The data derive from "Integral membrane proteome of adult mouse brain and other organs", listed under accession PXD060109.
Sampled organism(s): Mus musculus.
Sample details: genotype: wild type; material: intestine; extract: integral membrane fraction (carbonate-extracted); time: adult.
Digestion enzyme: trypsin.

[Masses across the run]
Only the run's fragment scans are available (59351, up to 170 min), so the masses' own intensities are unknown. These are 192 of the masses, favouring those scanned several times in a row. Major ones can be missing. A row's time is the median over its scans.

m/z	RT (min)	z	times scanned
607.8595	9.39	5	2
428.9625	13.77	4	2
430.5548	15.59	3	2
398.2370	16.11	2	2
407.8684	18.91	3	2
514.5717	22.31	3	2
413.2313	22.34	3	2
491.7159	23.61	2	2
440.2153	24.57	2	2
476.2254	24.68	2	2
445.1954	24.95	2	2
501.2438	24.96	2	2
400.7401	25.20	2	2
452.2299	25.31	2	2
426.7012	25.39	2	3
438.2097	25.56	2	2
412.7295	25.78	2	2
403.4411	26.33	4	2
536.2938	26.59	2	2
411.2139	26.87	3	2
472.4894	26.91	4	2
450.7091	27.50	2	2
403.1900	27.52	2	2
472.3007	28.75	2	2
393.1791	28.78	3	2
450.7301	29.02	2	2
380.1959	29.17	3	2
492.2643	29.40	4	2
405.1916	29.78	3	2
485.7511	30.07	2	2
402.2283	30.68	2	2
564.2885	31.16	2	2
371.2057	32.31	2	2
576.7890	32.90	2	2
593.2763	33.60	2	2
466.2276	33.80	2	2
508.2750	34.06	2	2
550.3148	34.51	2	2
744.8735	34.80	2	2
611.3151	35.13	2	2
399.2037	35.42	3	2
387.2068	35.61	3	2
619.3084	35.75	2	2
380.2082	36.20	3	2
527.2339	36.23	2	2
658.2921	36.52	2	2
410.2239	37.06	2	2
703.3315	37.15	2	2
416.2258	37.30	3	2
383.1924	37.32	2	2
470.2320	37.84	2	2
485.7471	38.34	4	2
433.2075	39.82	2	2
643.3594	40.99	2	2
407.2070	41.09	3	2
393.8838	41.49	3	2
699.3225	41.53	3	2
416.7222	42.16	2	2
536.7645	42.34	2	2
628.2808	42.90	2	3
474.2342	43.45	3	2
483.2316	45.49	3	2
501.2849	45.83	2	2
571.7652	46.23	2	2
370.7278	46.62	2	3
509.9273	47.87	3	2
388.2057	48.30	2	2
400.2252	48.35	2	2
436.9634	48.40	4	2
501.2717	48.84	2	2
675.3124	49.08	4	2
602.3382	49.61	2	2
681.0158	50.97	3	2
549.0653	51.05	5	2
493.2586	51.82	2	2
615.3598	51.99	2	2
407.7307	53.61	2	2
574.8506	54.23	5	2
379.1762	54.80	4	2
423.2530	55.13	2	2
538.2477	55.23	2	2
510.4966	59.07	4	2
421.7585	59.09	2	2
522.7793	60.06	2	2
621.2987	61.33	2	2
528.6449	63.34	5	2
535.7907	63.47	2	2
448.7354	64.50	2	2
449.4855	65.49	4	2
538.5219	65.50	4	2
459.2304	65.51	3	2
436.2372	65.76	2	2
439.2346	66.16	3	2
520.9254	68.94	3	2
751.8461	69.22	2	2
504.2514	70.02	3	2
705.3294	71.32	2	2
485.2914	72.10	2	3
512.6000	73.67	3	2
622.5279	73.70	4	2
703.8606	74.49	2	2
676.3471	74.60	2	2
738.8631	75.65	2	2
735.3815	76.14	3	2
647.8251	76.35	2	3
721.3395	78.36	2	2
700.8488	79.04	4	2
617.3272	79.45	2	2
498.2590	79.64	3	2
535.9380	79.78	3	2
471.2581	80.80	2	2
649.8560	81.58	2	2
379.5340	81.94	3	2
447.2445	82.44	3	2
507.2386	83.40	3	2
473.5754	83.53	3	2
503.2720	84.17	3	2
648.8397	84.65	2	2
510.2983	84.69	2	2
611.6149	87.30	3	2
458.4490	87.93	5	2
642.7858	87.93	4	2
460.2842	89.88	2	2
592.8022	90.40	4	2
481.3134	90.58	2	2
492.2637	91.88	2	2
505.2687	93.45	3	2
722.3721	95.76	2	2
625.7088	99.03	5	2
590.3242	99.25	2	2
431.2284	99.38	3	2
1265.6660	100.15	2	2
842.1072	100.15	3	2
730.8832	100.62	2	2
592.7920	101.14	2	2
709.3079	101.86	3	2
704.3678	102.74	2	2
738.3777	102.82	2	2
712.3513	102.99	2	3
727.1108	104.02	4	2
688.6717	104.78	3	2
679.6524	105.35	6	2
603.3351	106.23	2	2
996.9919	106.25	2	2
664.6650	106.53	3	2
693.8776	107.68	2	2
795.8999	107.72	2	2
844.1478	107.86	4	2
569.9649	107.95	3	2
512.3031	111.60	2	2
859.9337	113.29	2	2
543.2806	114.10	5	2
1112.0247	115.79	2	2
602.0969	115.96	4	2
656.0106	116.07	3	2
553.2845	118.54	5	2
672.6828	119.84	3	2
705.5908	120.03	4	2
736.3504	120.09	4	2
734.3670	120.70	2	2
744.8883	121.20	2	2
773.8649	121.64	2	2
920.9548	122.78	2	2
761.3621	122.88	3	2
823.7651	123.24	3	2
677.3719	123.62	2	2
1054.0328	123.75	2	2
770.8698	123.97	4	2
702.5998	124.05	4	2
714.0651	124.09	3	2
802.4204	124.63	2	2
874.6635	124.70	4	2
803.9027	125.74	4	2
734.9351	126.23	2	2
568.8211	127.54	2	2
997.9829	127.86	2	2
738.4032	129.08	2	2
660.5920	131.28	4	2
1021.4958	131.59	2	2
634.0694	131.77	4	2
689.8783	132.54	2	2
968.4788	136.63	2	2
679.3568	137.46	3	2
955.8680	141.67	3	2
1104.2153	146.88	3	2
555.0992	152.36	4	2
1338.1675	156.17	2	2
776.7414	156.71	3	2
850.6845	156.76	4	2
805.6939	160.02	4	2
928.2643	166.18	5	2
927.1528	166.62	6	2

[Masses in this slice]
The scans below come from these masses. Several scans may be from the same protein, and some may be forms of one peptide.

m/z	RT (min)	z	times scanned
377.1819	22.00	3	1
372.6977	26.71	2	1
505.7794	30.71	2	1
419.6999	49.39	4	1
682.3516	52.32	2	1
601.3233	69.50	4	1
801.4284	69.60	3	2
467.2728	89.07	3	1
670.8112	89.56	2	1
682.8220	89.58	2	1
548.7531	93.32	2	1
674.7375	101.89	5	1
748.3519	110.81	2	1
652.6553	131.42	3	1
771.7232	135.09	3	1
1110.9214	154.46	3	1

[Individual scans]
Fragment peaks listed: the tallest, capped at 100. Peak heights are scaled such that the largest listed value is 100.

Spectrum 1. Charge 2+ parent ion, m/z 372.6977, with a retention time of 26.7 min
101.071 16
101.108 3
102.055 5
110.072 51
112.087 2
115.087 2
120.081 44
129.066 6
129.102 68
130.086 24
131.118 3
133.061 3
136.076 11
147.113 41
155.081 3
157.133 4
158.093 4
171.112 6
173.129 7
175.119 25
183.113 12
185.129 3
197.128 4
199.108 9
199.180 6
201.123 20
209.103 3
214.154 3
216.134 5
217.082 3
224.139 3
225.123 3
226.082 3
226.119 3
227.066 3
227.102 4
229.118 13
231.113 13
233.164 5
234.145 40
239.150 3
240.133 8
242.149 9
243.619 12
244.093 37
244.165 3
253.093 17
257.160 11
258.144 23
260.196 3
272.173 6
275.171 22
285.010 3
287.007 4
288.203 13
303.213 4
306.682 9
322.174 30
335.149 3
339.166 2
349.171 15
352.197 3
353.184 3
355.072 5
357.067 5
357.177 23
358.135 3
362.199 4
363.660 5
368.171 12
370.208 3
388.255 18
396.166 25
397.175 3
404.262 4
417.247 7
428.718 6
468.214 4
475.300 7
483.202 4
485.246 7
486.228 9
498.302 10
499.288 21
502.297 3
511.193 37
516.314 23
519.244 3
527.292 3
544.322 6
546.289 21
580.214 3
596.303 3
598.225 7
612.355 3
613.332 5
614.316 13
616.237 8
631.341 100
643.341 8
Labelled peaks: 101.108 = immonium K; 129.102 = y1-18; 130.086 = y1-17; 147.113 = y1; 171.112 = a2; 199.108 = b2; 216.134 = y2-18; 225.123 = y5(2+); 234.145 = y2; 322.174 = y7(2+); 353.184 = b4; 546.289 = y6; 643.341 = y7
Top candidate: TPPGSASK
Assignment confidence: 98%
Also possible: none close
Protein: Microtubule-associated protein (Mapt, B1AQW2)

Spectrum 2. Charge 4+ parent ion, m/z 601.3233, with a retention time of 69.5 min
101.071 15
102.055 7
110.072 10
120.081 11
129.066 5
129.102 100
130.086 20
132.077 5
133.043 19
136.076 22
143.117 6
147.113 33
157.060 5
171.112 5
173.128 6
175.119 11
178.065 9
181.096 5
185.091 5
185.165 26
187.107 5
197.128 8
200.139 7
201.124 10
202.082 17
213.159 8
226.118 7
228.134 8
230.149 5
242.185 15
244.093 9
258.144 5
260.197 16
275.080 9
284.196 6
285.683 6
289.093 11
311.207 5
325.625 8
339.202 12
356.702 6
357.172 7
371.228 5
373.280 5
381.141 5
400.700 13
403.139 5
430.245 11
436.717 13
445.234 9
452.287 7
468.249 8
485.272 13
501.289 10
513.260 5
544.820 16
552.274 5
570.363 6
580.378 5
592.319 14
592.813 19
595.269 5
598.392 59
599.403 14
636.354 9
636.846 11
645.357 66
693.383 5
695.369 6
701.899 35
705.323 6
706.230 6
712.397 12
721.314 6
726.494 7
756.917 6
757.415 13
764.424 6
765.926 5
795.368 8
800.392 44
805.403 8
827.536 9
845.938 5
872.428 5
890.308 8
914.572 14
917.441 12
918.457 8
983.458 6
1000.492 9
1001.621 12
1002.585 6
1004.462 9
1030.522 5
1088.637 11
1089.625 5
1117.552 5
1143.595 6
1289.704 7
Labelled peaks: 101.071 = immonium Q; 102.055 = immonium E; 129.102 = y1-18; 130.086 = y1-17; 133.043 = immonium C(cam); 147.113 = y1; 226.118 = int PGA; 242.185 = b2; 260.197 = y2; 339.202 = int PGAL; 356.702 = b6(2+); 371.228 = b3; 373.280 = y3; 403.139 = int NC[Carbamidomethyl]Q; 436.717 = b7(2+); 452.287 = int PGALL; 468.249 = b4-17; 485.272 = b4; 544.820 = y11(2+); 598.392 = y6; 636.354 = y13-18(2+); 636.846 = y13-17(2+); 645.357 = y13(2+); 693.383 = y14-17(2+); 695.369 = b6-17; 701.899 = y14(2+); 712.397 = b6; 726.494 = y7; 756.917 = y15-18(2+); 757.415 = y15-17(2+); 765.926 = y15(2+); 827.536 = y8; 845.938 = y16(2+); 872.428 = b7; 914.572 = y9; 983.458 = b8-17; 1000.492 = b8; 1088.637 = y11; 1289.704 = y13
Top candidate: LKENINC[Carbamidomethyl]QLSNSSSTKPGALLK
Assignment confidence: 99%
Also possible: none close
Protein: Tripartite motif-containing protein 14 (Trim14, Q8BVW3)

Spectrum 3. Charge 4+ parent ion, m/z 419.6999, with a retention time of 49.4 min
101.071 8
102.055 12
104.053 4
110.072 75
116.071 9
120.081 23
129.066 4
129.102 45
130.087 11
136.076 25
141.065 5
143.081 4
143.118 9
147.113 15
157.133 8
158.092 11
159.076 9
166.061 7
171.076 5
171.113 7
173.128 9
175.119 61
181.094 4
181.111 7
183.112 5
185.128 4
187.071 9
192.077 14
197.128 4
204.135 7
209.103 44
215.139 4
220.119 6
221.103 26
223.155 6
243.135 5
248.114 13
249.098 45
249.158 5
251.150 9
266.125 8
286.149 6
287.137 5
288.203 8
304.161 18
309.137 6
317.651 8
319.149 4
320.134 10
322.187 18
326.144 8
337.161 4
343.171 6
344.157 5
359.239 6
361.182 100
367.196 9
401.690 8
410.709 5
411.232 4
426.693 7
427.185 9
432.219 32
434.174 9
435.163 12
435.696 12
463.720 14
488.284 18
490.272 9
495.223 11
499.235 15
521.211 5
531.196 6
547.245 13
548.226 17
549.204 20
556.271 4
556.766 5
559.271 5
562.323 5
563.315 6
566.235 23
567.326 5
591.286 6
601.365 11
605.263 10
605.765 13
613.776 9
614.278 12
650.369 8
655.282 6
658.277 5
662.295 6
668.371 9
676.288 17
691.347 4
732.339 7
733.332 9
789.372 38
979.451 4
Labelled peaks: 101.071 = a1; 102.055 = immonium E; 110.072 = immonium H; 129.066 = int AG; 157.133 = int IA-28; 158.092 = y1-17; 159.076 = int AD-28; 175.119 = y1; 181.094 = y3(2+); 185.128 = int IA; 187.071 = int AD; 209.103 = int HA; 215.139 = int LE-28; 223.155 = int HL-28; 243.135 = int LE; 248.114 = b2-18; 249.098 = b2-17; 251.150 = int HL; 266.125 = b2; 286.149 = y2-18; 287.137 = y2-17; 304.161 = y2; 319.149 = b3-18; 320.134 = b3-17; 322.187 = int IAH; 337.161 = b3; 343.171 = y3-18; 344.157 = y3-17; 361.182 = y3; 432.219 = y4; 434.174 = b4-18; 435.163 = b4-17; 435.696 = b8-17(2+); 463.720 = y8(2+); 495.223 = int HLED; 499.235 = y9(2+); 547.245 = y5; 549.204 = b5-17; 556.271 = b10-18(2+); 566.235 = b5; 613.776 = b11-18(2+); 614.278 = b11-17(2+); 658.277 = y6-18; 662.295 = b6-17; 676.288 = y6; 732.339 = b7-18; 733.332 = b7-17; 789.372 = y7; 979.451 = y9-18
Top candidate: QHADNIAHLEDAGER
Assignment confidence: 99%
Also possible: none close
Protein: Tripartite motif-containing protein 14 (Trim14, Q8BVW3)

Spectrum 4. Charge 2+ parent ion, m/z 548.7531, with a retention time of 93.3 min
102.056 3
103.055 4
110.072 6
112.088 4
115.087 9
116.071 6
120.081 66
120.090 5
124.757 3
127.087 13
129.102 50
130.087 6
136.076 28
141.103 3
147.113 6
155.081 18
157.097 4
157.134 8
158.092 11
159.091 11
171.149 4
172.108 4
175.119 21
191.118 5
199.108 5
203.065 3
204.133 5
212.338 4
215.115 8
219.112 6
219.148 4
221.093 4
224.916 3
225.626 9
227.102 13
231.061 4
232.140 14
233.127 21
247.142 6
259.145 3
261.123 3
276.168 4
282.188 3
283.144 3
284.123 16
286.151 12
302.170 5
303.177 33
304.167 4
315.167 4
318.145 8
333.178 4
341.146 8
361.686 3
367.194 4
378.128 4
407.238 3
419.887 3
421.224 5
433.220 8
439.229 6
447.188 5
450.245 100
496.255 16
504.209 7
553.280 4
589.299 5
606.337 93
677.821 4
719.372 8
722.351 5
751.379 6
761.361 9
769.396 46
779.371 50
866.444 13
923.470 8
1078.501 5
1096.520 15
Labelled peaks: 102.056 = immonium E; 120.081 = immonium F; 129.102 = y1-18; 130.087 = y1-17; 147.113 = y1; 203.065 = a2; 204.133 = y2; 231.061 = b2; 315.167 = y3-18; 333.178 = y3; 378.128 = b3; 719.372 = y6; 866.444 = y7
Top candidate: DDFLC[Carbamidomethyl]LEGK
Assignment confidence: 90%
Also possible: none close
Protein: Plasma membrane calcium-transporting ATPase 4 (Atp2b4, Q6Q477)
Likely interfering peptide: KFYGPEGPYGVFAGR (3+), giving 175.119 = y1; 232.140 = y2; 276.168 = b2; 303.177 = y3; 450.245 = y4; 496.255 = b4; 606.337 = y6; 722.351 = b6; 769.396 = y7; 779.371 = b7; 923.470 = y9

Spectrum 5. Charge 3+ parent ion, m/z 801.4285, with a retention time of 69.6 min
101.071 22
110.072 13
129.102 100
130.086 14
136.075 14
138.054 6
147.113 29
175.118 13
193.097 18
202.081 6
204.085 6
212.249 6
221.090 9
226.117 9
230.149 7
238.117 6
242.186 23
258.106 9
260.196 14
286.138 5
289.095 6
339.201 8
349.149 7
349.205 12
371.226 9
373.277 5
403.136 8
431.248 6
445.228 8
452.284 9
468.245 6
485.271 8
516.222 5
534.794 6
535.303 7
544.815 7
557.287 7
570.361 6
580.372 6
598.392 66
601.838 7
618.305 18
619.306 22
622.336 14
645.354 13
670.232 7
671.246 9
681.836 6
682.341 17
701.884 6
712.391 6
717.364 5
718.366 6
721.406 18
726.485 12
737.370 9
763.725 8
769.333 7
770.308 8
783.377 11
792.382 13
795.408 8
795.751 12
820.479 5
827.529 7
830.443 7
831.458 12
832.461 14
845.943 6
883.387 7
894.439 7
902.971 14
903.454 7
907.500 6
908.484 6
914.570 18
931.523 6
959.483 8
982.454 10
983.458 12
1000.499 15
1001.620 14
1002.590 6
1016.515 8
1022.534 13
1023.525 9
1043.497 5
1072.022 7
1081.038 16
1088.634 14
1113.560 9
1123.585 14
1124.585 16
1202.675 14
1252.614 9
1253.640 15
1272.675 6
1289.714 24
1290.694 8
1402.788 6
Same neutral mass as scan 2, at another charge and at about the same time. The peaks in common include scan 2's y7, y8, y9, y11, y11(2+), y13, y13(2+) and y16(2+).
Labelled peaks: 101.071 = immonium Q; 129.102 = y1-18; 130.086 = y1-17; 147.113 = y1; 226.117 = int PGA; 242.186 = b2; 260.196 = y2; 339.201 = int PGAL; 371.226 = b3; 373.277 = y3; 403.136 = int NC[Carbamidomethyl]Q; 452.284 = int PGALL; 468.245 = b4-17; 485.271 = b4; 516.222 = int INC[Carbamidomethyl]Q; 544.815 = y11(2+); 557.287 = b9(2+); 598.392 = y6; 601.838 = y12(2+); 645.354 = y13(2+); 712.391 = b6; 726.485 = y7; 795.751 = parent-17(3+); 827.529 = y8; 845.943 = y16(2+); 894.439 = b16-17(2+); 902.971 = y17(2+); 914.570 = y9; 983.458 = b8-17; 1000.499 = b8; 1016.515 = y19(2+); 1081.038 = y20(2+); 1088.634 = y11; 1113.560 = b9; 1202.675 = y12; 1272.675 = y13-17; 1289.714 = y13; 1402.788 = y14
Top candidate: LKENINC[Carbamidomethyl]QLSNSSSTKPGALLK
Assignment confidence: 99%
Also possible: none close
Protein: Tripartite motif-containing protein 14 (Trim14, Q8BVW3)

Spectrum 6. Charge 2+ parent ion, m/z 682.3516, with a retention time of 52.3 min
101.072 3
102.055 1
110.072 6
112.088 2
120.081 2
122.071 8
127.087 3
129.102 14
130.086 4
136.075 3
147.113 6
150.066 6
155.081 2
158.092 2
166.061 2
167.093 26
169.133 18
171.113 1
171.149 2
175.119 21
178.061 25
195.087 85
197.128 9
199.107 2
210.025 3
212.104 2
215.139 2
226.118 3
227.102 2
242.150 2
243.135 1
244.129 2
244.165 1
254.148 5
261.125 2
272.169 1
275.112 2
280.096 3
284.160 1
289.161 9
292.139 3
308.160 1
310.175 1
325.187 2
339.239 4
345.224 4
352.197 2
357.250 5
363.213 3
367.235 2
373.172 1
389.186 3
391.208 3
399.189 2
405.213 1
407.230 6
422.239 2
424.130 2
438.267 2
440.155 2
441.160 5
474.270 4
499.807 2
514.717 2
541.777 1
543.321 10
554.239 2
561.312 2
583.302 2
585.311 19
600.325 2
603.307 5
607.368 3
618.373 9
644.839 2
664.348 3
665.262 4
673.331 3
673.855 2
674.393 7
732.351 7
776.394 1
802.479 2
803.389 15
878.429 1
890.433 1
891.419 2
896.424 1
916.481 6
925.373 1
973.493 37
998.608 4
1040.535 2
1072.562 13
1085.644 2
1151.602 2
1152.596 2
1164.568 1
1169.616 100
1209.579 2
Labelled peaks: 102.055 = immonium E; 110.072 = immonium H; 112.088 = immonium R-17; 158.092 = y1-17; 167.093 = a2; 169.133 = int PV-28; 171.113 = int GL; 175.119 = y1; 195.087 = b2; 197.128 = int PV; 242.150 = int GLA; 254.148 = int PVG; 292.139 = b3; 345.224 = y3; 363.213 = a4; 367.235 = int PVGL; 391.208 = b4; 438.267 = int PVGLA; 474.270 = y4; 561.312 = b6; 585.311 = y11(2+); 603.307 = y5; 644.839 = y12-18(2+); 732.351 = y6; 803.389 = y7; 890.433 = b9; 916.481 = y8; 973.493 = y9; 1072.562 = y10; 1151.602 = y11-18; 1152.596 = y11-17; 1169.616 = y11
Top candidate: GHPVGLAEEEAVR
Assignment confidence: 99%
Also possible: none close
Protein: Tripartite motif-containing protein 14 (Trim14, Q8BVW3)

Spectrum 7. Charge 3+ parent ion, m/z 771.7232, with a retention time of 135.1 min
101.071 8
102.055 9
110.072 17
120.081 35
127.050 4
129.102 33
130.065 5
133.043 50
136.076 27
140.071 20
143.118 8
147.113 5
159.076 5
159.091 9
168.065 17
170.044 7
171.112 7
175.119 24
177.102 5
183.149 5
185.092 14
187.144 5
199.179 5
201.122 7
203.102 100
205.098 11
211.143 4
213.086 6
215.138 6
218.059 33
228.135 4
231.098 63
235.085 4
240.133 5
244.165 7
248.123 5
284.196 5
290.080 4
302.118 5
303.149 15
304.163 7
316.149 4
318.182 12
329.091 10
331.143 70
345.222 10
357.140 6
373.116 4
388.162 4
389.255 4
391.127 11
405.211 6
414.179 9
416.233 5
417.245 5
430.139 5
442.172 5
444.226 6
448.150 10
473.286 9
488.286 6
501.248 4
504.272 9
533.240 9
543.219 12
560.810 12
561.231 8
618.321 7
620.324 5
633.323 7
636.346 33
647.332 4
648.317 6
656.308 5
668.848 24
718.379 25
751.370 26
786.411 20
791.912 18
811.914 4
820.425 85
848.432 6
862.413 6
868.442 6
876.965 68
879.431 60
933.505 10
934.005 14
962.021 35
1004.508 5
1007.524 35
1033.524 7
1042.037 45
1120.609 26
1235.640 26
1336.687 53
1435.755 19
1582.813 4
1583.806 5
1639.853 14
Labelled peaks: 101.071 = immonium Q; 102.055 = immonium E; 120.081 = immonium F; 133.043 = immonium C(cam); 136.076 = immonium Y; 143.118 = int GL-28; 171.112 = int GL; 175.119 = y1; 177.102 = int GF-28; 201.122 = int VT; 203.102 = a2; 205.098 = int GF; 213.086 = b2-18; 218.059 = int C[Carbamidomethyl]G; 231.098 = b2; 284.196 = int GLL; 290.080 = int EC[Carbamidomethyl]; 304.163 = int GFV; 316.149 = int VTD; 318.182 = int LGF; 331.143 = int C[Carbamidomethyl]GL; 345.222 = y3; 373.116 = b3-18; 391.127 = b3; 405.211 = int GFVT; 430.139 = b4-18; 444.226 = int C[Carbamidomethyl]GLL; 448.150 = b4; 473.286 = y4; 504.272 = y8(2+); 533.240 = a5; 543.219 = b5-18; 560.810 = y9(2+); 561.231 = b5; 618.321 = y10(2+); 636.346 = y5; 656.308 = b6-18; 668.848 = y11(2+); 718.379 = y12(2+); 751.370 = y6; 791.912 = y13(2+); 811.914 = y14-17(2+); 820.425 = y14(2+); 862.413 = y7-17; 868.442 = y15-17(2+); 876.965 = y15(2+); 879.431 = y7; 933.505 = y16(2+); 934.005 = y16(2+) iso1; 962.021 = y17(2+); 1007.524 = y8; 1033.524 = y18-17(2+); 1042.037 = y18(2+); 1120.609 = y9; 1235.640 = y10; 1336.687 = y11; 1435.755 = y12; 1582.813 = y13; 1583.806 = y13 iso1; 1639.853 = y14
Top candidate: TEC[Carbamidomethyl]GLLGFVTDLKQDYQAVR
Assignment confidence: 99%
Also possible: none close
Protein: Plasma membrane calcium-transporting ATPase 4 (Atp2b4, Q6Q477)

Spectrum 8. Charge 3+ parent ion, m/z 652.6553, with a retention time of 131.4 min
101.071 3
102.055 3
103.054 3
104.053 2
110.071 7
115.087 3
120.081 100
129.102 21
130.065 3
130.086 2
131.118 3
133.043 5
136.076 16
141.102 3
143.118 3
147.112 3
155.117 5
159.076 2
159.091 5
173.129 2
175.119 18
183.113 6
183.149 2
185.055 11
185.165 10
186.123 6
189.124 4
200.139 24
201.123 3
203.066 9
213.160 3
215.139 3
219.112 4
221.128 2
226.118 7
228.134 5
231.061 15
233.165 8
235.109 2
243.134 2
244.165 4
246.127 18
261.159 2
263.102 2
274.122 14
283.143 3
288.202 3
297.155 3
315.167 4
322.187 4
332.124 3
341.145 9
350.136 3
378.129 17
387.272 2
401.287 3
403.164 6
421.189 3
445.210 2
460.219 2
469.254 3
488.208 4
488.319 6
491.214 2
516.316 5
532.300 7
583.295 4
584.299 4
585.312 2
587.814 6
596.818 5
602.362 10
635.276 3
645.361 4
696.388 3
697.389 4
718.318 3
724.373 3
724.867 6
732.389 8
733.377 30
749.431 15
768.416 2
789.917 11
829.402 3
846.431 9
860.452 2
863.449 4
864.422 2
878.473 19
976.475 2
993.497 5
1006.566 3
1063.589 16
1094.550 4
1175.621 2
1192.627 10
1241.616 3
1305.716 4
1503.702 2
Compared with scan 4, this peptide measures about 859.45 Da heavier. Recurring here: that scan's b2 and b3. Moved by the same mass: that scan's y1 to 1006.566 (y8 here), y2 to 1063.589 (y9 here), y3 to 1192.627 (y10 here).
Labelled peaks: 102.055 = immonium E; 120.081 = immonium F; 133.043 = immonium C(cam); 173.129 = int SL-28; 175.119 = y1; 183.113 = int SL-18; 186.123 = int GK; 201.123 = int SL; 203.066 = a2; 215.139 = int LE-28; 231.061 = b2; 233.165 = int FL-28; 235.109 = int DF-28; 243.134 = int LE; 246.127 = int LC[Carbamidomethyl]-28; 261.159 = int FL; 263.102 = int DF; 274.122 = int LC[Carbamidomethyl]; 288.202 = y2; 297.155 = int EGK-18; 315.167 = int EGK; 350.136 = a3; 378.129 = b3; 401.287 = y3; 403.164 = int C[Carbamidomethyl]LE; 421.189 = int FLC[Carbamidomethyl]; 488.319 = y4; 491.214 = b4; 532.300 = y9(2+); 587.814 = y10-18(2+); 596.818 = y10(2+); 602.362 = y5; 724.373 = y12-18(2+); 724.867 = y12-17(2+); 733.377 = y12(2+); 749.431 = y6; 789.917 = y13(2+); 863.449 = y14(2+); 878.473 = y7; 1006.566 = y8; 1063.589 = y9; 1192.627 = y10; 1305.716 = y11
Top candidate: DDFLC[Carbamidomethyl]LEGKEFNSLIR
Assignment confidence: 99%
Also possible: none close
Protein: Plasma membrane calcium-transporting ATPase 4 (Atp2b4, Q6Q477)

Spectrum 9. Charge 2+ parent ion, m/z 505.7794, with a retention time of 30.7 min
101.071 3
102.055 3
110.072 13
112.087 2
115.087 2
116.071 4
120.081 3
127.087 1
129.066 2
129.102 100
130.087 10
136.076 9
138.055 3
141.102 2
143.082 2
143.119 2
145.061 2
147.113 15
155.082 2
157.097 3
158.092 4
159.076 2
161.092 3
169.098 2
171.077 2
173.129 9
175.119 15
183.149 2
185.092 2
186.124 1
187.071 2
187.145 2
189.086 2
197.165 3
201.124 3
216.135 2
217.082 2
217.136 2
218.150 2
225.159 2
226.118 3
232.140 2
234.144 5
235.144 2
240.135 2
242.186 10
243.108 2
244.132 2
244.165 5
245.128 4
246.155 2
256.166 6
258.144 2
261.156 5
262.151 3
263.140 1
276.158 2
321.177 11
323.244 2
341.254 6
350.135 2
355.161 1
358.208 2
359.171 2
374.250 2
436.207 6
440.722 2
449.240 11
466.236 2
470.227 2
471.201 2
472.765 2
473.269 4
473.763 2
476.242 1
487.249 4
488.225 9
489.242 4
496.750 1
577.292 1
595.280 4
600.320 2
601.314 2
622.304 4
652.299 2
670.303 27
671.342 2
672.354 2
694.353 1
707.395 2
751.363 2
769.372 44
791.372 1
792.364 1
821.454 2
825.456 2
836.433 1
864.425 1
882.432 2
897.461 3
Labelled peaks: 129.102 = y1-18; 130.087 = y1-17; 136.076 = immonium Y; 147.113 = y1; 216.135 = y2-18; 225.159 = b2-17; 234.144 = y2; 242.186 = b2; 321.177 = y3; 323.244 = b3-18; 341.254 = b3; 350.135 = int YAD; 436.207 = y4; 440.722 = y8-17(2+); 449.240 = y8(2+); 652.299 = y6-18; 670.303 = y6; 751.363 = y7-18; 769.372 = y7; 897.461 = y8
Top candidate: LKVYADSSK
Assignment confidence: 99%
Also possible: none close
Protein: Tripartite motif-containing protein 14 (Trim14, Q8BVW3)

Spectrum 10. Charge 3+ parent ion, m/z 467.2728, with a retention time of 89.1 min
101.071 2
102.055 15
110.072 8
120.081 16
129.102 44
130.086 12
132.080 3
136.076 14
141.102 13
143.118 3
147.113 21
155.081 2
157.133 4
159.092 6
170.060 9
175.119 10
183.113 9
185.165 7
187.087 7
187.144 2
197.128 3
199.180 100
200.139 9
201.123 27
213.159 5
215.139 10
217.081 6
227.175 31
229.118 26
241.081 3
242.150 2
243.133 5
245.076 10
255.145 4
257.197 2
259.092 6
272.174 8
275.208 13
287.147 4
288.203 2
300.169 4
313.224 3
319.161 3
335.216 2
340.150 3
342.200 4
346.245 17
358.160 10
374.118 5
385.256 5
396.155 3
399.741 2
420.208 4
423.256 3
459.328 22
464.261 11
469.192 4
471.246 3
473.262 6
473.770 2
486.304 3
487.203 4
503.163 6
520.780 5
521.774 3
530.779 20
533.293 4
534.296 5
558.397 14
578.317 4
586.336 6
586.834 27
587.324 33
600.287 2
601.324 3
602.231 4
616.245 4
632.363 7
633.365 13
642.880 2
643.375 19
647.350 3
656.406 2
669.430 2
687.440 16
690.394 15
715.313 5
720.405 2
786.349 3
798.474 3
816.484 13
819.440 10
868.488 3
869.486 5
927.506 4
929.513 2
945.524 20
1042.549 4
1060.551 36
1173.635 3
Labelled peaks: 102.055 = immonium E; 129.102 = y1-18; 130.086 = y1-17; 147.113 = y1; 185.165 = int VL-28; 199.180 = a2; 200.139 = int AK; 201.123 = int LD-28; 213.159 = int VL; 217.081 = int DE-28; 227.175 = b2; 229.118 = int LD; 241.081 = int EE-18; 245.076 = int DE; 257.197 = y2-18; 259.092 = int EE; 275.208 = y2; 313.224 = int LAK; 335.216 = y6-18(2+); 340.150 = int LDE-18; 342.200 = int LLD; 346.245 = y3; 358.160 = int LDE; 374.118 = int DEE; 399.741 = y7-18(2+); 459.328 = y4; 464.261 = y8-18(2+); 471.246 = int LLDE; 473.262 = y8(2+); 487.203 = int LDEE; 503.163 = int DEEE; 521.774 = y9-18(2+); 530.779 = y9(2+); 558.397 = y5; 578.317 = y10-18(2+); 587.324 = y10(2+); 669.430 = y6-18; 687.440 = y6; 798.474 = y7-18; 816.484 = y7; 927.506 = y8-18; 945.524 = y8; 1042.549 = y9-18; 1060.551 = y9; 1173.635 = y10
Top candidate: LLLDEEEVLAKK
Assignment confidence: 99%
Also possible: none close
Protein: Tripartite motif-containing protein 14 (Trim14, Q8BVW3)

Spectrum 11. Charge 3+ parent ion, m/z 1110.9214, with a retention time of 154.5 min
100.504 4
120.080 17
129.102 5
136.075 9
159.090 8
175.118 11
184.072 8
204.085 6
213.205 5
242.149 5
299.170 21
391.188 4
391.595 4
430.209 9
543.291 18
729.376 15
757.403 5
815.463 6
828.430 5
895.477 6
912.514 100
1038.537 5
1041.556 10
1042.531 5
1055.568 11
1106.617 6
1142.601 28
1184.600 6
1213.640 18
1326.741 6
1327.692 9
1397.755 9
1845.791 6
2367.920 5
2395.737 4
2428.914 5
Labelled peaks: 120.080 = immonium F; 159.090 = immonium W; 175.118 = y1; 299.170 = b3; 430.209 = b4; 543.291 = b5; 729.376 = b6; 815.463 = y7; 828.430 = b7; 895.477 = y8-17; 912.514 = y8; 1038.537 = b9-17; 1041.556 = y9; 1055.568 = b9; 1142.601 = y10; 1213.640 = y11; 1326.741 = y12; 1397.755 = y13
Top candidate: AVQMLWVNLIMDTFASLALATEPPTESLLR
Assignment confidence: 90%
Also possible: none close
Protein: Plasma membrane calcium-transporting ATPase 4 (Atp2b4, Q6Q477)

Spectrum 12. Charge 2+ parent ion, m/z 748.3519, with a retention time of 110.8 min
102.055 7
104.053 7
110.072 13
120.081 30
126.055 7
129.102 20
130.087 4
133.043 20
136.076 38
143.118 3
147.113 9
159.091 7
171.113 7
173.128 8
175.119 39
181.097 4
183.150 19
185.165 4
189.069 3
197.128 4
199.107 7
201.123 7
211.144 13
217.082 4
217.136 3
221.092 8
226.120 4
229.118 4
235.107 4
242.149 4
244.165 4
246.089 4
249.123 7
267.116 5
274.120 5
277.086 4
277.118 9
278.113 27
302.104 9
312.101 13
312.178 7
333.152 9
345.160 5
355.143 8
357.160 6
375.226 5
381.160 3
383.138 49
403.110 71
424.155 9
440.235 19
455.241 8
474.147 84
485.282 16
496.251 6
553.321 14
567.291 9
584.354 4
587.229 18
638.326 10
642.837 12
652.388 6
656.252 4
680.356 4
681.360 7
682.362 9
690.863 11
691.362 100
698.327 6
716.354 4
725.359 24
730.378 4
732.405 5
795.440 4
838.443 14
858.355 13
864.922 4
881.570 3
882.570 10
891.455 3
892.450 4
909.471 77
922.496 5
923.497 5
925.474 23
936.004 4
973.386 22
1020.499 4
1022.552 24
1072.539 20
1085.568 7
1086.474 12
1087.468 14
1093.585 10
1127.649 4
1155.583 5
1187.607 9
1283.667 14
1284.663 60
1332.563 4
Labelled peaks: 110.072 = immonium H; 133.043 = immonium C(cam); 175.119 = y1; 242.149 = int LGA; 312.178 = y2; 345.160 = int C[Carbamidomethyl]AL; 357.160 = int C[Carbamidomethyl]PV; 375.226 = y7(2+); 403.110 = b3; 440.235 = y4; 455.241 = y8(2+); 474.147 = b4; 553.321 = y5; 587.229 = b5; 652.388 = y6; 892.450 = y8-17; 909.471 = y8; 1022.552 = y9; 1093.585 = y10
Top candidate: C[Pyro-carbamidomethyl]VC[Carbamidomethyl]ALC[Carbamidomethyl]PVLGAHR
Assignment confidence: 75%
Also possible: none close
Protein: Tripartite motif-containing protein 14 (Trim14, Q8BVW3), if the peptide is right

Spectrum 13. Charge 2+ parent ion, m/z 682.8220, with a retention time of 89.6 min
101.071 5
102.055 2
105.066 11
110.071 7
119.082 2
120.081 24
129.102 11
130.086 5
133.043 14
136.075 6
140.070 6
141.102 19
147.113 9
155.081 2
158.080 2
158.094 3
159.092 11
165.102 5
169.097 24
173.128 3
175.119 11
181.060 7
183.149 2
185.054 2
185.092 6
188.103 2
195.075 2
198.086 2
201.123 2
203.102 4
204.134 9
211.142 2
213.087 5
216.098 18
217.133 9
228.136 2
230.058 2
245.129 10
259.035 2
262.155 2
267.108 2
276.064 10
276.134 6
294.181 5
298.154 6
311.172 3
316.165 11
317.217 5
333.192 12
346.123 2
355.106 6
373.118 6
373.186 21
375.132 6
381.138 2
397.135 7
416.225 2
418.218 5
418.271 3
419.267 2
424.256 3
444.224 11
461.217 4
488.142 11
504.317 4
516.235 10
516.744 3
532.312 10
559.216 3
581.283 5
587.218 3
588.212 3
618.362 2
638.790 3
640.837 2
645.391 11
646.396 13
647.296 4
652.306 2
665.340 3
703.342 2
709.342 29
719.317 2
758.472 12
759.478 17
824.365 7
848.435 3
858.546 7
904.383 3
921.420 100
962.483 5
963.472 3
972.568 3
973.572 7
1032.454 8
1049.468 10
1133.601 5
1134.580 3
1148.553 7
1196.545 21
Labelled peaks: 101.071 = immonium Q; 120.081 = immonium F; 136.075 = immonium Y; 141.102 = a2; 158.094 = y1-17; 159.092 = immonium W; 169.097 = b2; 175.119 = y1; 185.092 = int PD-28; 213.087 = int PD; 217.133 = int PF-28; 245.129 = int PF; 276.134 = int FQ; 298.154 = b3-18; 316.165 = b3; 373.186 = int PFQ; 416.225 = a4; 418.218 = y3; 444.224 = b4; 461.217 = y8(2+); 516.235 = y9-18(2+); 581.283 = y4; 638.790 = y11-17(2+); 647.296 = y11(2+); 709.342 = y6; 824.365 = y7; 904.383 = y8-17; 921.420 = y8; 1032.454 = y9-17; 1049.468 = y9; 1196.545 = y10
Top candidate: APFQPDGAYGWR
Assignment confidence: 99%
Also possible: none close
Protein: Tripartite motif-containing protein 14 (Trim14, Q8BVW3)
Likely interfering peptide: ETC[Carbamidomethyl]DVIINTLGK (2+), giving 147.113 = y1; 204.134 = y2; 317.217 = y3; 532.312 = y5; 645.391 = y6; 758.472 = y7; 972.568 = y9

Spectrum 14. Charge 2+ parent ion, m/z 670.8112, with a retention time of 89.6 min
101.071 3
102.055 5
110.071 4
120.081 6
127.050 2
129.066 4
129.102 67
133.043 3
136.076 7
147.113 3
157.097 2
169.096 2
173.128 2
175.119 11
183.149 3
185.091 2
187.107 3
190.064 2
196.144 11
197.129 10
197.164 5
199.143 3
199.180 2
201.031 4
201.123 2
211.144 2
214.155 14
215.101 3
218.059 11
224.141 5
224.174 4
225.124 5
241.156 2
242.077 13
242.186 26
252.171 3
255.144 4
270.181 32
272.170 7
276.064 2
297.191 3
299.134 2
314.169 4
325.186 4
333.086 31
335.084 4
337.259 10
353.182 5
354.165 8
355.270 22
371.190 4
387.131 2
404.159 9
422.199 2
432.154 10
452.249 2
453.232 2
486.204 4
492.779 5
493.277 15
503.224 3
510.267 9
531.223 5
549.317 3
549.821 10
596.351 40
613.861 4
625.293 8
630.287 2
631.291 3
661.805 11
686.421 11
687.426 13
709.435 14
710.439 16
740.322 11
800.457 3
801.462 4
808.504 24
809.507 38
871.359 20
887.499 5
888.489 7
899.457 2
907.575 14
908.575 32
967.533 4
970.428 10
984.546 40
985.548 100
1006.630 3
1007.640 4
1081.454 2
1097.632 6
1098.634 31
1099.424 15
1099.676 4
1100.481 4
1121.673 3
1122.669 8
Labelled peaks: 101.071 = a1; 102.055 = immonium E; 120.081 = immonium F; 175.119 = y1; 214.155 = a2; 224.141 = b2-18; 225.124 = b2-17; 353.182 = b3-18; 354.165 = b3-17; 371.190 = b3; 452.249 = b4-18; 453.232 = b4-17; 510.267 = y4; 625.293 = y5; 661.805 = parent-18(2+); 740.322 = y6; 871.359 = y7; 970.428 = y8; 1081.454 = y9-18
Top candidate: QIEVMDDFSTR
Assignment confidence: 90%
Also possible: none close
Protein: Tripartite motif-containing protein 14 (Trim14, Q8BVW3)

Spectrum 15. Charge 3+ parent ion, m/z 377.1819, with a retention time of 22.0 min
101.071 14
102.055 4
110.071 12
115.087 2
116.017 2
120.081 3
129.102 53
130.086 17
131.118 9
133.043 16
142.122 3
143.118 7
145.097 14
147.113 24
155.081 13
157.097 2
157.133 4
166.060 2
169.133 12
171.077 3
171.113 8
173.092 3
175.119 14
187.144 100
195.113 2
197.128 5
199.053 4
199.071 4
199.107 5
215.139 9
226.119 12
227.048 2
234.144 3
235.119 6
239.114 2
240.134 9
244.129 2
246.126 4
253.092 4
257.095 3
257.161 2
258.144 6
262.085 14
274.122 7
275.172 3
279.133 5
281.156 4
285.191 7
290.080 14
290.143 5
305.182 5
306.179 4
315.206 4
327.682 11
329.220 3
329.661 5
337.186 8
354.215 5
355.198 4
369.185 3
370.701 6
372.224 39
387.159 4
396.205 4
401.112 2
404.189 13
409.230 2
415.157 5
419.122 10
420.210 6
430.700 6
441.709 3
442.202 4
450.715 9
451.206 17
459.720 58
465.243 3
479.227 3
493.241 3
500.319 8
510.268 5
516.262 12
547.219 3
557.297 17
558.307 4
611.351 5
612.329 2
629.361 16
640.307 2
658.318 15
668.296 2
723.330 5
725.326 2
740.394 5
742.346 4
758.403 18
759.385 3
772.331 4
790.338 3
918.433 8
Labelled peaks: 102.055 = immonium E; 110.071 = immonium H; 129.102 = y1-18; 130.086 = y1-17; 133.043 = immonium C(cam); 145.097 = a2; 147.113 = y1; 155.081 = b2-18; 173.092 = b2; 234.144 = y2; 430.700 = y7(2+); 479.227 = y8(2+); 723.330 = y6
Top candidate: TAPHC[Carbamidomethyl]LESSK
Assignment confidence: 90%
Also possible: none close
Protein: Transmembrane and coiled-coil domain protein 3 (Tmcc3, Q8R310)

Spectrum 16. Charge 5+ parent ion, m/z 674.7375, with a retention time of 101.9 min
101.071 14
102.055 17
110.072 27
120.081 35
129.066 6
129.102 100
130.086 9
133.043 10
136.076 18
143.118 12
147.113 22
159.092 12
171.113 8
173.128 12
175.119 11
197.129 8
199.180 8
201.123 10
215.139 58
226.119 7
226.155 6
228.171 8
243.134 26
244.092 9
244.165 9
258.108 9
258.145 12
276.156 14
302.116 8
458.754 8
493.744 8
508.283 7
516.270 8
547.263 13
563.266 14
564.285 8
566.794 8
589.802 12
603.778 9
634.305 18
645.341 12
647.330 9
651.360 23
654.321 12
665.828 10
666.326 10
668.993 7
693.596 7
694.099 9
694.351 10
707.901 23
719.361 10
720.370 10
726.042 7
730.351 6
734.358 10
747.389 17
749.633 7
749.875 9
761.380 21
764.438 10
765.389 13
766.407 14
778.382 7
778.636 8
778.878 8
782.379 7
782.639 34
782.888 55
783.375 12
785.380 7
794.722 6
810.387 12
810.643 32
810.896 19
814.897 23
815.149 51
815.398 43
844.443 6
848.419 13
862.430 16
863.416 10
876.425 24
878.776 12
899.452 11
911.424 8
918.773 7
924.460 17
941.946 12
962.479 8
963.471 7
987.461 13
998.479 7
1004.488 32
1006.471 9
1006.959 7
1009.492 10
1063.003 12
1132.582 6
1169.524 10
Labelled peaks: 101.071 = immonium Q; 102.055 = immonium E; 110.072 = immonium H; 129.102 = y1-18; 130.086 = y1-17; 147.113 = y1; 215.139 = a2; 243.134 = b2; 258.145 = y2-18; 276.156 = y2; 493.744 = y9-18(2+); 516.270 = int LHQH; 563.266 = y5; 566.794 = y10(2+); 634.305 = y6; 654.321 = b11(2+); 726.042 = y19(3+); 747.389 = y7; 766.407 = y14(2+); 778.382 = b13-17(2+); 778.878 = b13-17(2+) iso1; 876.425 = y8; 878.776 = y23(3+); 899.452 = y16(2+); 911.424 = b15-17(2+); 924.460 = y24(3+); 963.471 = y17(2+); 987.461 = y9-17; 1004.488 = y9; 1063.003 = b18(2+); 1132.582 = y10
Top candidate: LEDQLHDLTELHQHETANLKQELASAEEK
Assignment confidence: 99%
Also possible: none close
Protein: Transmembrane and coiled-coil domain protein 3 (Tmcc3, Q8R310)

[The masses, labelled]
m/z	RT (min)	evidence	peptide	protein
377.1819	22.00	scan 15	TAPHC[Carbamidomethyl]LESSK	Tmcc3
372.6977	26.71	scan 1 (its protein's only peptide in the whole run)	TPPGSASK	Mapt (rests on one peptide)
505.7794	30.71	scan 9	LKVYADSSK	Trim14
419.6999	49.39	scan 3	QHADNIAHLEDAGER	Trim14
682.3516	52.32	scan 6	GHPVGLAEEEAVR	Trim14
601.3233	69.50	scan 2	LKENINC[Carbamidomethyl]QLSNSSSTKPGALLK	Trim14
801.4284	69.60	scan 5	LKENINC[Carbamidomethyl]QLSNSSSTKPGALLK	Trim14
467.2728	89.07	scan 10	LLLDEEEVLAKK	Trim14
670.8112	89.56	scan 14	QIEVMDDFSTR	Trim14
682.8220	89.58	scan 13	APFQPDGAYGWR	Trim14
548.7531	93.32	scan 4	DDFLC[Carbamidomethyl]LEGK	Atp2b4
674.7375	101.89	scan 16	LEDQLHDLTELHQHETANLKQELASAEEK	Tmcc3
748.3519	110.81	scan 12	C[Pyro-carbamidomethyl]VC[Carbamidomethyl]ALC[Carbamidomethyl]PVLGAHR (uncertain)	Trim14, if the peptide is right
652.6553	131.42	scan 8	DDFLC[Carbamidomethyl]LEGKEFNSLIR	Atp2b4
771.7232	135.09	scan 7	TEC[Carbamidomethyl]GLLGFVTDLKQDYQAVR	Atp2b4
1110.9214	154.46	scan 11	AVQMLWVNLIMDTFASLALATEPPTESLLR	Atp2b4

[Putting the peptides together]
- Scans 2, 3, 5, 6, 9, 10, 13 and 14: 7 peptides of Tripartite motif-containing protein 14 (Trim14, Q8BVW3). These scans cover residues 10-21, 53-65, 83-106, 118-129, 152-162 and 229-250 of its 440 residues. Scan 12 may belong here too.
- Scans 4, 7, 8 and 11: 4 peptides of Plasma membrane calcium-transporting ATPase 4 (Atp2b4, Q6Q477). These scans cover residues 536-555, 718-733 and 873-902 of its 1205 residues.
- Scans 15 and 16: 2 peptides of Transmembrane and coiled-coil domain protein 3 (Tmcc3, Q8R310). These scans cover residues 176-185 and 336-364 of its 477 residues.